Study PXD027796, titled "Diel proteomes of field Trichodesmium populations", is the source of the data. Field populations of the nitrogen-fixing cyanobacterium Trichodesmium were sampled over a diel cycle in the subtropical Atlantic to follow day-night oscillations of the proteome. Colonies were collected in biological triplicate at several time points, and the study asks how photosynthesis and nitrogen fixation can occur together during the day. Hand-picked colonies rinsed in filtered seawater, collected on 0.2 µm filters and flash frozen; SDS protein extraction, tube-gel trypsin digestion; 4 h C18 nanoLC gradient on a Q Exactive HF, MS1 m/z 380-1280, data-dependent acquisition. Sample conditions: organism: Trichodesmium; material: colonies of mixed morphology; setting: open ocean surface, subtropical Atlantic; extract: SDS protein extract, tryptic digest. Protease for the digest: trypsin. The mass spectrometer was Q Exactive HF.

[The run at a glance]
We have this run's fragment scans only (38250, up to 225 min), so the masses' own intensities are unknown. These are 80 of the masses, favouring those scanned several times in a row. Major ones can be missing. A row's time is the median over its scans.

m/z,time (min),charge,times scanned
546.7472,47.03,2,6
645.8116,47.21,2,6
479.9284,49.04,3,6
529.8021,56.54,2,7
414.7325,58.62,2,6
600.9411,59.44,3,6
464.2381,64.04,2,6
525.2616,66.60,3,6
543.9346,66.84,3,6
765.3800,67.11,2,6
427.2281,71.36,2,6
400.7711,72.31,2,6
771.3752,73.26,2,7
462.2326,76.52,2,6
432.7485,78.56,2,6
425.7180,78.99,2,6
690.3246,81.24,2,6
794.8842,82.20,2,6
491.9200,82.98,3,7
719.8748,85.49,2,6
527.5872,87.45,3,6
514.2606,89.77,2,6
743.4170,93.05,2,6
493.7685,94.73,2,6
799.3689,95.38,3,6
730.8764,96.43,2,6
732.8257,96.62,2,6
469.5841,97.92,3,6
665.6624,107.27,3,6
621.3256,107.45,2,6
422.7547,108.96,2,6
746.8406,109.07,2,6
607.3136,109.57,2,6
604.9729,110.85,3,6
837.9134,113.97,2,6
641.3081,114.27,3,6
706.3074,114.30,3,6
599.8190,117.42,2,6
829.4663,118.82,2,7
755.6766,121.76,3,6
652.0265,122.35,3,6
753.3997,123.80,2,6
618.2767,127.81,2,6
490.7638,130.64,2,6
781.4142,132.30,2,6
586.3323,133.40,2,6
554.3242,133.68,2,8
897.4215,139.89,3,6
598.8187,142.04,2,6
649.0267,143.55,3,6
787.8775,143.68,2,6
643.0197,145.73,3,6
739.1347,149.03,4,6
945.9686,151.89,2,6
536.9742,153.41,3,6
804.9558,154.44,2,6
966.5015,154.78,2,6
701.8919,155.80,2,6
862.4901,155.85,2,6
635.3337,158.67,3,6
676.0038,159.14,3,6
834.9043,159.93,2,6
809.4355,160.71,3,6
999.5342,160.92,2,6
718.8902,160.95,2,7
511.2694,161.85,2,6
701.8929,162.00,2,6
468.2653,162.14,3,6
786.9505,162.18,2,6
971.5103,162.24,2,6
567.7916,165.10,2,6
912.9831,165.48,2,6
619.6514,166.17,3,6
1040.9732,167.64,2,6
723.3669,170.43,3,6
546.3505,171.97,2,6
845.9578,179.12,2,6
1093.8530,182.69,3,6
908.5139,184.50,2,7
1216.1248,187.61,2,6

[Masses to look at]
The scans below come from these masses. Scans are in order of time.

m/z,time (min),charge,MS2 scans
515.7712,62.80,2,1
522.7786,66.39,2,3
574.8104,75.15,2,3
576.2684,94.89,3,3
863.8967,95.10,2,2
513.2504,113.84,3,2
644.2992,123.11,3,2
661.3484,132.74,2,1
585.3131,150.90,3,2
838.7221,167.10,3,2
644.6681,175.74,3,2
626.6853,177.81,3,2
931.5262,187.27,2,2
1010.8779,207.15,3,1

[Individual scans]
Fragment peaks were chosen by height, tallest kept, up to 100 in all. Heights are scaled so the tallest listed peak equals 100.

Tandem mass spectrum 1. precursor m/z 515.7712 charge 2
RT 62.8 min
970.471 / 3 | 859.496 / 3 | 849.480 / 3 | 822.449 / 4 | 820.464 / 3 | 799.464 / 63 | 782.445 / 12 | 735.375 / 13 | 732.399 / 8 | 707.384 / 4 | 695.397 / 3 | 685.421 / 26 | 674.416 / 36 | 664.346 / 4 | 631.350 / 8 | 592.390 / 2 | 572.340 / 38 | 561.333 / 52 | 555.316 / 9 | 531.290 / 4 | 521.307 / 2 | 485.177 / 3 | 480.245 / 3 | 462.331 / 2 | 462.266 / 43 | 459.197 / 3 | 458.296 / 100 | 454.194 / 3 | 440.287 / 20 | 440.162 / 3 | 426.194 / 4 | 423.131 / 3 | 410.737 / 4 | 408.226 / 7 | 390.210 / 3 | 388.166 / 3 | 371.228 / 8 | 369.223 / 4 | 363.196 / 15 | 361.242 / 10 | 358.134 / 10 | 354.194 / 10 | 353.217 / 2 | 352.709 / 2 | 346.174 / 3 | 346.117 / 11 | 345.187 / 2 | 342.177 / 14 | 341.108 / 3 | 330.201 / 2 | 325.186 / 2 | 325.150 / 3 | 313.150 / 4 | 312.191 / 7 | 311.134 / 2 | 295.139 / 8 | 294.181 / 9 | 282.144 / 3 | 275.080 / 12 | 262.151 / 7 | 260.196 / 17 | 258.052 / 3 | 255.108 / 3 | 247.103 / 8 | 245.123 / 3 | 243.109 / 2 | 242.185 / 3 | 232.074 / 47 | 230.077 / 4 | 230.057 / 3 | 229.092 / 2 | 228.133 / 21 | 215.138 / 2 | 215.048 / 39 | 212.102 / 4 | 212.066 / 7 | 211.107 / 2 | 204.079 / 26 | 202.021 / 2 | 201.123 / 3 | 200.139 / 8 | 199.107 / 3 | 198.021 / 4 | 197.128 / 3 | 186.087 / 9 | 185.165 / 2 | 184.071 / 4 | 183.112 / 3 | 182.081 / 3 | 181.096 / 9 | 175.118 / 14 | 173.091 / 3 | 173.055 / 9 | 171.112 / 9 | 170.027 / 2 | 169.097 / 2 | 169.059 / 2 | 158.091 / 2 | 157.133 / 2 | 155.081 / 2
Shortlist:
1. AC[+57.0215]NLNPTLK (prob. 99%)
Matched peaks:
y4+: 458.296
y7+: 799.464
b2+: 232.074
y5+: 572.340
y6+: 685.421
a2+: 204.079
int NL: 228.133
y4-H2O+: 440.287
y2+: 260.196
int NLN: 342.177
y7-NH3+: 782.445
int C[+57.0215]N: 275.080
b3+: 346.117
y3+: 361.242
int PT-H2O: 181.096
y5-NH3+: 555.316
int PTL-H2O: 294.181
int PT-CO: 171.112
int NL-CO: 200.139
int NPT-H2O: 295.139
int PTL: 312.191
int NP: 212.102
int NPT: 313.150
int C[+57.0215]NL: 388.166
int PT: 199.107
y2-H2O+: 242.185
y8++: 480.245
b4+: 459.197
int TL-H2O: 197.128
int LNP: 325.186
int TL: 215.138

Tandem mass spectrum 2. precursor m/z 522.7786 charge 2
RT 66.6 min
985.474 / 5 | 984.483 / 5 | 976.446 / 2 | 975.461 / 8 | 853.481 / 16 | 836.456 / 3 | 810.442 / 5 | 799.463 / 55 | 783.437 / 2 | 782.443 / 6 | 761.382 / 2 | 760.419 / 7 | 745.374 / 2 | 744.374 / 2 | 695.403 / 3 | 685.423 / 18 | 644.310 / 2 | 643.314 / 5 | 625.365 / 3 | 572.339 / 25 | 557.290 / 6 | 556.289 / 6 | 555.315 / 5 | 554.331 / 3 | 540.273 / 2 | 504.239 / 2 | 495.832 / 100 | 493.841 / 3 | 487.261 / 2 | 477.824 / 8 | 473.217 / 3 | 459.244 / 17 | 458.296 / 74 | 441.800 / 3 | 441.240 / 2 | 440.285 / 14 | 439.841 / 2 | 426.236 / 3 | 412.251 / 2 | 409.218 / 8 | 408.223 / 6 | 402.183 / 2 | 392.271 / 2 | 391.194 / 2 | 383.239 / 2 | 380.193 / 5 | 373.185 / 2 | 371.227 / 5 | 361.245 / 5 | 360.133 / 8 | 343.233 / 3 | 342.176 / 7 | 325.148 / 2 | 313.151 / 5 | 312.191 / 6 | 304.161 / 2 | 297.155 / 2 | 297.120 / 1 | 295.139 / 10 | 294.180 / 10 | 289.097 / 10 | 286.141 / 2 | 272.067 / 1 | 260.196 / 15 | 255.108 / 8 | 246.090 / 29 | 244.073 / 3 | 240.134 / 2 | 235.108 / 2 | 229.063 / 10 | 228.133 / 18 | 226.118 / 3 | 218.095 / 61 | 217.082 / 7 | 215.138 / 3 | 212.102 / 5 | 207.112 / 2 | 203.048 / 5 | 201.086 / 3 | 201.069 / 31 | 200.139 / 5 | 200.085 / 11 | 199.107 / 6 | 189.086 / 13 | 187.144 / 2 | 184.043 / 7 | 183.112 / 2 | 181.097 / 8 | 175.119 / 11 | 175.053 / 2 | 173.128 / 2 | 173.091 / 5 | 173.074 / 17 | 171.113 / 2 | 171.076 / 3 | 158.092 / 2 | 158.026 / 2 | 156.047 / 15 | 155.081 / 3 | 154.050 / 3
Against scan 1, this peptide measures about 14.01 Da heavier. The peaks in common include scan 1's y2+, y3+, y4+, y5+, y6+ and y7+. Moved by the same mass, divided by the ion's charge: that scan's b2+ to 246.090, b3+ to 360.133, b4+ to 473.217, y8++ to 487.261.
Shortlist:
1. AC[+71.0371]NLNPTLK (prob. 90%)
Matched peaks:
y4+: 458.296
a2+: 218.095
y7+: 799.463
b2+: 246.090
y5+: 572.339
y6+: 685.423
y2+: 260.196
y4-H2O+: 440.285
int PTL-H2O: 294.180
int NPT-H2O: 295.139
b3+: 360.133
int NLN: 342.176
int PTL: 312.191
y7-NH3+: 782.443
y5-NH3+: 555.315
int NPT: 313.151
y3+: 361.245
y5-H2O+: 554.331
int LNPT: 426.236
b4+: 473.217
y3-H2O+: 343.233
y8++: 487.261
int C[+71.0371]NL: 402.183

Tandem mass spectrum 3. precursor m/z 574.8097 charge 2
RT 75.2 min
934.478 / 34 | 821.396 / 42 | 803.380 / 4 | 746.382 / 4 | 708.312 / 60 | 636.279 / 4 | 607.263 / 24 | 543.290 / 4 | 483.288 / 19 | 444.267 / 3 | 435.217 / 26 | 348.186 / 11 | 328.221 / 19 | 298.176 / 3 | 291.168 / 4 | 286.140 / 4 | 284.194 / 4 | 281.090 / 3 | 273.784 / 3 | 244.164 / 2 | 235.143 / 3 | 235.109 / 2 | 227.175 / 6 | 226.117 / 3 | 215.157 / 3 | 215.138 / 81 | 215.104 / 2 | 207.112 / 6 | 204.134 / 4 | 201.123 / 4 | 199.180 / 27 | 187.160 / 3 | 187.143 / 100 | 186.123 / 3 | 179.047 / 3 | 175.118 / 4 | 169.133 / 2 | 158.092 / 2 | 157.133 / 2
Shortlist:
1. TLILTGDSGSGK (prob. 99%)
Matched peaks:
a2+: 187.143
b2+: 215.138
y8+: 708.312
y9+: 821.396
y10+: 934.478
int LI-CO: 199.180
y5+: 435.217
y7+: 607.263
b3+: 328.221
y4+: 348.186
int LI: 227.175
y9-H2O+: 803.380
y2+: 204.134
y3+: 291.168
y2-H2O+: 186.123

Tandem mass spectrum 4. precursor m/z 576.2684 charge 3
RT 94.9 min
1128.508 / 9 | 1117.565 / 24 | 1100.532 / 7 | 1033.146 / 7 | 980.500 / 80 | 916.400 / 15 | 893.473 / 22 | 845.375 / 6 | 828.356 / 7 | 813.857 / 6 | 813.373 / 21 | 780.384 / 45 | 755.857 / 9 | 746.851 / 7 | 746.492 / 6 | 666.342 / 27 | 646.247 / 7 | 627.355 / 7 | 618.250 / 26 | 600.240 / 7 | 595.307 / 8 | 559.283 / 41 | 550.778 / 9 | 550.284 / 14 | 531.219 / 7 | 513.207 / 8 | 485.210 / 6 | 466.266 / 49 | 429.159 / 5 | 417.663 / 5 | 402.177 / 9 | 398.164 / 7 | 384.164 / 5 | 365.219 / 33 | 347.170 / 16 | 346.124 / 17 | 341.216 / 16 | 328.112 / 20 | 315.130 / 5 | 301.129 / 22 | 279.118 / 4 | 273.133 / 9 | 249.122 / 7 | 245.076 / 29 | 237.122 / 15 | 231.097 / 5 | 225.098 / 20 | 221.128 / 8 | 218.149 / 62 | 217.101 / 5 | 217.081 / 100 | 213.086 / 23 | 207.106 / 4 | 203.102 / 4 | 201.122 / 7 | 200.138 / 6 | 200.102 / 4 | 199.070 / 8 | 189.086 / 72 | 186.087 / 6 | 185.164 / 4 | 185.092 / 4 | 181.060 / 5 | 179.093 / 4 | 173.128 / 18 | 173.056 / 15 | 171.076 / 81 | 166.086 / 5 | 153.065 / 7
Shortlist:
1. TDETYHSINAETFAK (prob. 99%)
Matched peaks:
b2+: 217.081
y9+: 980.500
a2+: 189.086
y2+: 218.149
y4+: 466.266
y7+: 780.384
y10++: 559.283
y3+: 365.219
int DE: 245.076
y6+: 666.342
y10+: 1117.565
int ET-H2O: 213.086
int YH: 301.129
y8+: 893.473
y14++: 813.373
b3-H2O+: 328.112
int HS: 225.098
b3+: 346.124
y10-H2O++: 550.284
int TYH: 402.177
y13++: 755.857
int YH-CO: 273.133
y10-NH3++: 550.778
int TF-CO: 221.128
b2-H2O+: 199.070
y5+: 595.307
int TF: 249.122
int ETYH: 531.219
y2-NH3+: 201.122
y10-NH3+: 1100.532
y13-H2O++: 746.851
int NA: 186.087
y2-H2O+: 200.138
b7++: 417.663
int NAE: 315.130
b4-H2O+: 429.159
int TYH-H2O: 384.164
int ET: 231.097
int ET-CO: 203.102

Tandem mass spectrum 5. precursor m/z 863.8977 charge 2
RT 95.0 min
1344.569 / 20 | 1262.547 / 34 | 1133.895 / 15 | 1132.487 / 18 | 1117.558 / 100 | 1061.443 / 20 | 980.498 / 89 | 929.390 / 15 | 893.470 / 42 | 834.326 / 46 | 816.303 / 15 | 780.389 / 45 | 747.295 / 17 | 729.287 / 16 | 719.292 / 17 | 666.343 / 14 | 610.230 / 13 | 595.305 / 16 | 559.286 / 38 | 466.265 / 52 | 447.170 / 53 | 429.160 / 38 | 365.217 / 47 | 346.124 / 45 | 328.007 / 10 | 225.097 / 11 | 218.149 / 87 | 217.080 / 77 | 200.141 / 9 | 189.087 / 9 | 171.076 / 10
Same neutral mass as scan 4, in a different charge state and at about the same time. The peaks in common include scan 4's y4+, y5+, y6+, y7+, y8+, y9+, y10+ and y10++.
Shortlist:
1. TDETYHSINAETFAK (prob. 99%)
Matched peaks:
y10+: 1117.558
y9+: 980.498
y2+: 218.149
b2+: 217.080
b4+: 447.170
y4+: 466.265
y3+: 365.217
b7+: 834.326
y7+: 780.389
b3+: 346.124
y8+: 893.470
b4-H2O+: 429.160
y10++: 559.286
b9+: 1061.443
b12-H2O+: 1344.569
b10+: 1132.487
a6+: 719.292
b6+: 747.295
y5+: 595.305
b6-H2O+: 729.287
b8-H2O+: 929.390
b7-H2O+: 816.303
y6+: 666.343
b5+: 610.230
int HS: 225.097
y2-H2O+: 200.141
a2+: 189.087

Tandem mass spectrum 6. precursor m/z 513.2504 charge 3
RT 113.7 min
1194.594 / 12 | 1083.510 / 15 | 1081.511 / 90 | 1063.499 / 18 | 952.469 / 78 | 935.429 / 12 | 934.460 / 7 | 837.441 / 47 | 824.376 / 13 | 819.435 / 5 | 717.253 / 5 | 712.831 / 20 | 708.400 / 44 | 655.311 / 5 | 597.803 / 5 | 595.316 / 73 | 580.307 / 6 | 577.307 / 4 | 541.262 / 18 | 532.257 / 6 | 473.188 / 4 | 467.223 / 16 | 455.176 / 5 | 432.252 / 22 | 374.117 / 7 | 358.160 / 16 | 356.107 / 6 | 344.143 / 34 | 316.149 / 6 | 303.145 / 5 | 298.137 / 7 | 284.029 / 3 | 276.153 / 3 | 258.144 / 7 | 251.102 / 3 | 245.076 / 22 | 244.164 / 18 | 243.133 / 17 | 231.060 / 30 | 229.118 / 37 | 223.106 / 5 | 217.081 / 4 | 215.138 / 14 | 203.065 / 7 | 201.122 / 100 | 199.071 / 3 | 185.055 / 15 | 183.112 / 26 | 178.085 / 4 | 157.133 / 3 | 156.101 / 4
Shortlist:
1. IDDIEDEIYREK (prob. 99%)
Matched peaks:
a2+: 201.122
y8+: 1081.511
y7+: 952.469
y4+: 595.316
y6+: 837.441
y5+: 708.400
b2+: 229.118
b3+: 344.143
int DD: 231.060
y3+: 432.252
int ED: 245.076
y11++: 712.831
y8-H2O+: 1063.499
y8++: 541.262
int IE: 243.133
int DIE: 358.160
int IE-CO: 215.138
y9+: 1194.594
y7-NH3+: 935.429
int DD-CO: 203.065
y7-H2O+: 934.460
y2-H2O+: 258.144
int EDE: 374.117
y8-H2O++: 532.257
int EDE-H2O: 356.107
a3+: 316.149
y9++: 597.803
y6-H2O+: 819.435
y10++: 655.311
int ED-CO: 217.081
y4-H2O+: 577.307
int DDIE: 473.188
y2+: 276.153

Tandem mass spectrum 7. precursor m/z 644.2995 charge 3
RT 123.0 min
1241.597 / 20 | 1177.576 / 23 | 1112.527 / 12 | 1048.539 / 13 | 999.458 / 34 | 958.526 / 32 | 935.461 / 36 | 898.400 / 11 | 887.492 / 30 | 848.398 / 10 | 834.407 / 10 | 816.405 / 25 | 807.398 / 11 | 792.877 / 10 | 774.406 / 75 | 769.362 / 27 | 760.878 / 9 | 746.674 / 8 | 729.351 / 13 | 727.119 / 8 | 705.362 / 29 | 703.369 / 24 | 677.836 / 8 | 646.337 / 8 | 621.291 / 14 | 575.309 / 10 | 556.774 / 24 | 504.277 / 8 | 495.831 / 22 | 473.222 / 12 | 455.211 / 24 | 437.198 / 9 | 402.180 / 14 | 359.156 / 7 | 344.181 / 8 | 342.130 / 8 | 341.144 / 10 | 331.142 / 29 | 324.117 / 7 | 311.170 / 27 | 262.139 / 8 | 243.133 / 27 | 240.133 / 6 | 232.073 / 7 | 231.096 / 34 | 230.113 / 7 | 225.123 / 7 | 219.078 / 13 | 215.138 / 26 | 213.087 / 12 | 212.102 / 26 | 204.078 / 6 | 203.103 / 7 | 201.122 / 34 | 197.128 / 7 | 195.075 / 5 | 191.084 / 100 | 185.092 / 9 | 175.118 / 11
Shortlist:
1. SMQTELEITEGM[+15.9949]RFDK (prob. 99%)
Matched peaks:
a2+: 191.084
y8+: 999.458
y6-CH4SO+: 705.362
y6+: 769.362
y9++: 556.774
y10-CH4SO+: 1177.576
y10+: 1241.597
y10++: 621.291
y9-CH4SO+: 1048.539
b2+: 219.078
int TELE: 473.222
y9+: 1112.527
y7+: 898.400
y7-CH4SO+: 834.407
int QTE-H2O: 341.144
y13++: 792.877
y14-NH3++: 848.398
y13-CH4SO++: 760.878
int TEL: 344.181
y11++: 677.836
y2+: 262.139
int QTE: 359.156

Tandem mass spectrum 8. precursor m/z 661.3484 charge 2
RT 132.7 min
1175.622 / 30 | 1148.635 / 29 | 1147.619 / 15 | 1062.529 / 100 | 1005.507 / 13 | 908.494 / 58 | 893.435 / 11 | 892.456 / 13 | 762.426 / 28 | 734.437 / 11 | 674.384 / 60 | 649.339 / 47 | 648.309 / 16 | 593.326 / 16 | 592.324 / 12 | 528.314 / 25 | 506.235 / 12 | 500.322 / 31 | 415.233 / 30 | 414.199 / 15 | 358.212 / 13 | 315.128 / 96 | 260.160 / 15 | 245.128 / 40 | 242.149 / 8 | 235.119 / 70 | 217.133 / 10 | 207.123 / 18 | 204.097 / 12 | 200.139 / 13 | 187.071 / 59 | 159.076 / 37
Shortlist:
1. GEQVPHPFIGIQ (prob. 99%)
Matched peaks:
b10+: 1062.529
b3+: 315.128
int PH: 235.119
y6+: 674.384
b2+: 187.071
y8+: 908.494
int PHPFIG: 649.339
int PF: 245.128
a2+: 159.076
b11+: 1175.622
int PFIG: 415.233
int PFIGI: 528.314
int PH-CO: 207.123
b6+: 648.309
a11+: 1147.619
b4+: 414.199
y2+: 260.160
b9+: 1005.507
int PFI: 358.212
int PHPFI: 592.324
int PF-CO: 217.133
y2-H2O+: 242.149

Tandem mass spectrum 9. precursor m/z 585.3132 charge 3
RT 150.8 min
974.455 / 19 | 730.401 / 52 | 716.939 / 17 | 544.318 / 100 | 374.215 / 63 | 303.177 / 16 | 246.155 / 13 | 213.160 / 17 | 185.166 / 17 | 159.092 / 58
Shortlist:
1. LVVGGTGPVDEWGIAGAR (prob. 90%)
Matched peaks:
y6+: 544.318
y4+: 374.215
imm W: 159.092
y7+: 730.401
y9+: 974.455
b2+: 213.160
a2+: 185.166
y3+: 303.177
y2+: 246.155

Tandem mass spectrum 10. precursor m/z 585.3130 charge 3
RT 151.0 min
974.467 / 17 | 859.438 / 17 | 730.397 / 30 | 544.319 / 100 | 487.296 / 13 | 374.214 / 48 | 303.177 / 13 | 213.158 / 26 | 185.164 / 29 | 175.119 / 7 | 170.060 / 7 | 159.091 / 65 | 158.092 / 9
The same precursor as scan 9 and at about the same time. Recurring here: scan 9's b2+, y3+, y4+, y6+, y7+ and y9+.
Shortlist:
1. LVVGGTGPVDEWGIAGAR (prob. 99%)
Matched peaks:
y6+: 544.319
imm W: 159.091
y4+: 374.214
y7+: 730.397
a2+: 185.164
b2+: 213.158
y8+: 859.438
y9+: 974.467
y3+: 303.177
y5+: 487.296
y1-NH3+: 158.092
y1+: 175.119

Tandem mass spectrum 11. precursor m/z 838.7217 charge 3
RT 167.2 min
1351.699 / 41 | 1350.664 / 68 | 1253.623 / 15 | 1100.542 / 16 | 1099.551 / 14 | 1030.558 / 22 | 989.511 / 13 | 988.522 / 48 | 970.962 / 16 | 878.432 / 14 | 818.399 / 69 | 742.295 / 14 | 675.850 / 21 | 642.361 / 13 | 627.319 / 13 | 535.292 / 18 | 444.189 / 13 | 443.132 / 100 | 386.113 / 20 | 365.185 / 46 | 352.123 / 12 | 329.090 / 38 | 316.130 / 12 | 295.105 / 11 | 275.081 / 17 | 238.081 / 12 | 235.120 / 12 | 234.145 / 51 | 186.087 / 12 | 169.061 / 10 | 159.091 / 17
Shortlist:
1. EGC[+57.0215]GGLWEQFPHQGIGPEGIMSK (prob. 90%)
Matched peaks:
b5-H2O+: 443.132
y8+: 818.399
y13+: 1350.664
y2+: 234.145
y10+: 988.522
y3+: 365.185
b3-H2O+: 329.090
y13++: 675.850
b4-H2O+: 386.113
y5+: 535.292
imm W: 159.091
int GC[+57.0215]G: 275.081
y17++: 970.962
y12+: 1253.623
y11-NH3+: 1099.551
b7-H2O+: 742.295
int WEQ: 444.189
y12++: 627.319
int PH: 235.120
int QG: 186.087
int WE: 316.130
b2-H2O+: 169.061

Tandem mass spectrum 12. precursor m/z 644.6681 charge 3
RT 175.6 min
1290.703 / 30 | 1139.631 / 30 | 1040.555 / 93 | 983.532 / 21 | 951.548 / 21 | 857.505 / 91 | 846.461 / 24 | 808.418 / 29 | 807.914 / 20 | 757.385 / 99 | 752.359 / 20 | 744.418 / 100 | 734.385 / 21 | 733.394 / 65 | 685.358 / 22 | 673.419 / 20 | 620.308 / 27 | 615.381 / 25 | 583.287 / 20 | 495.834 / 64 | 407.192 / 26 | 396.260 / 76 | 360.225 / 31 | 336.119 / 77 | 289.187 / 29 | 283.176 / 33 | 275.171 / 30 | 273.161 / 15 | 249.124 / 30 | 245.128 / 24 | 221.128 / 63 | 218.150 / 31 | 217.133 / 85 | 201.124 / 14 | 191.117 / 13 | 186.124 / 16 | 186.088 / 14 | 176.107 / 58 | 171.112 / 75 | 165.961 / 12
Shortlist:
1. VAFTGSTEVGHLIMEAAAK (prob. 99%)
Matched peaks:
y15++: 757.385
y10+: 1040.555
b2+: 171.112
y7+: 733.394
y4+: 360.225
y2+: 218.150
y11+: 1139.631
y16++ isotope: 808.418
y3+: 289.187
y6+: 620.308
y8+: 846.461
y13++: 685.358
y9+: 983.532
y16++: 807.914
y2-NH3+: 201.124

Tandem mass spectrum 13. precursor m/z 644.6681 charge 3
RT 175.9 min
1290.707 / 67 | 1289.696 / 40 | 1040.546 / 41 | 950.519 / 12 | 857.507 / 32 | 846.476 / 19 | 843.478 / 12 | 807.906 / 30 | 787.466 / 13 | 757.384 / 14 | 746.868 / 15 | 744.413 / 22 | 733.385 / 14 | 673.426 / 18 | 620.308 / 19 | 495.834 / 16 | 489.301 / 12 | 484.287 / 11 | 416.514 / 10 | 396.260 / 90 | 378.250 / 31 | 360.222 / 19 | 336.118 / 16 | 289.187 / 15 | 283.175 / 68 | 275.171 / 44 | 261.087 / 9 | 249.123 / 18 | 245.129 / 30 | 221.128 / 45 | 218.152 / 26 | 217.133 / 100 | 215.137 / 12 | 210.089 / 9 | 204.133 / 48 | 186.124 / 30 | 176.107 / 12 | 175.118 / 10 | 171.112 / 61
Same precursor as scan 12 and at about the same time. Shared peaks include that scan's y3+, y4+, y6+, y7+, y8+, y10+, y15++ and y16++.
Shortlist:
1. VAFTGSTEVGHLIMEAAAK (prob. 99%)
Matched peaks:
b2+: 171.112
y10+: 1040.546
y16++: 807.906
y2+: 218.152
y6+: 620.308
y4+: 360.222
y8+: 846.476
y3+: 289.187
y15++: 757.384
y7+: 733.385

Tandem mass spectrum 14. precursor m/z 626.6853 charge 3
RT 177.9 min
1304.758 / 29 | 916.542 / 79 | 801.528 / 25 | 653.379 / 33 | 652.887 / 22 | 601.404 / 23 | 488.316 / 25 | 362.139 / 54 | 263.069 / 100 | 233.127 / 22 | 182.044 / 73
Shortlist:
1. DM[+15.9949]VVIPYKDSLLLLSR (prob. 90%)
Matched peaks:
b2+: 263.069
y8+: 916.542
b3+: 362.139
y11+: 1304.758
y4+: 488.316
y7+: 801.528
y5+: 601.404
y11++: 652.887

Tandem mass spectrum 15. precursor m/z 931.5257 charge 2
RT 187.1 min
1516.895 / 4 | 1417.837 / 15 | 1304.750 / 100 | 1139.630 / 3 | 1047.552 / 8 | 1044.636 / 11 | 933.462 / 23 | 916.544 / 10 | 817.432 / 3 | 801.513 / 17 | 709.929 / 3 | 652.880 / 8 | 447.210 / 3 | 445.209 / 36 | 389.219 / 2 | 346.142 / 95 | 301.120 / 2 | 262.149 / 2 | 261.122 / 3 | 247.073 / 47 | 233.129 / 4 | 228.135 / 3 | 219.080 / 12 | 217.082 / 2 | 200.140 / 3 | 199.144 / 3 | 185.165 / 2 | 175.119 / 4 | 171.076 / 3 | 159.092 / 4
Relative to scan 14, the neutral mass is about 16.00 Da lighter. Shared peaks include that scan's y7+, y8+, y11+ and y11++. Shifted by that mass: that scan's b2+ to 247.073, b3+ to 346.142.
Shortlist:
1. DMVVIPYKDSLLLLSR (prob. 99%)
Matched peaks:
y11+: 1304.750
b3+: 346.142
b2+: 247.073
b4+: 445.209
y7+: 801.513
y12+: 1417.837
a2+: 219.080
y9+: 1044.636
y8+: 916.544
y11++: 652.880
y1+: 175.119
y13+: 1516.895
int PY-CO: 233.129
int VV: 199.144
int PY: 261.122
int PYK: 389.219
y2+: 262.149

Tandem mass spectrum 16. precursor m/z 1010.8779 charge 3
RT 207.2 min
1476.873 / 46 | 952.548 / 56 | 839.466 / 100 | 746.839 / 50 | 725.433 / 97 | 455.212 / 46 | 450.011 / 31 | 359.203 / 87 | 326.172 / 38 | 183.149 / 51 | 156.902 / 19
Shortlist:
1. ILPIEDMPYLPDGTPIDVVLNPLGVPSR (prob. 35%)
2. ILPIEDMPYLPDGTPLDVVLNPLGVPSR (prob. 20%)
Matched peaks for the leading candidate:
y8+: 839.466
y7+: 725.433
y3+: 359.203
y9+: 952.548
int PIED: 455.212
int LPD: 326.172

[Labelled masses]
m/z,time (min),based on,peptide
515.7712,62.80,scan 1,AC[+57.0215]NLNPTLK
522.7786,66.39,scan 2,AC[+71.0371]NLNPTLK
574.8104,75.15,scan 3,TLILTGDSGSGK
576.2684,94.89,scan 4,TDETYHSINAETFAK
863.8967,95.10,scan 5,TDETYHSINAETFAK
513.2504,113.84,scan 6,IDDIEDEIYREK
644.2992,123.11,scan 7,SMQTELEITEGM[+15.9949]RFDK
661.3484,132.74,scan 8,GEQVPHPFIGIQ
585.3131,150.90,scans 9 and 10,LVVGGTGPVDEWGIAGAR
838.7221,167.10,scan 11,EGC[+57.0215]GGLWEQFPHQGIGPEGIMSK
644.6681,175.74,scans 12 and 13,VAFTGSTEVGHLIMEAAAK
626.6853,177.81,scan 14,DM[+15.9949]VVIPYKDSLLLLSR
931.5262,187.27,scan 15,DMVVIPYKDSLLLLSR
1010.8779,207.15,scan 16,ILPIEDMPYLPDGTPIDVVLNPLGVPSR (only a guess)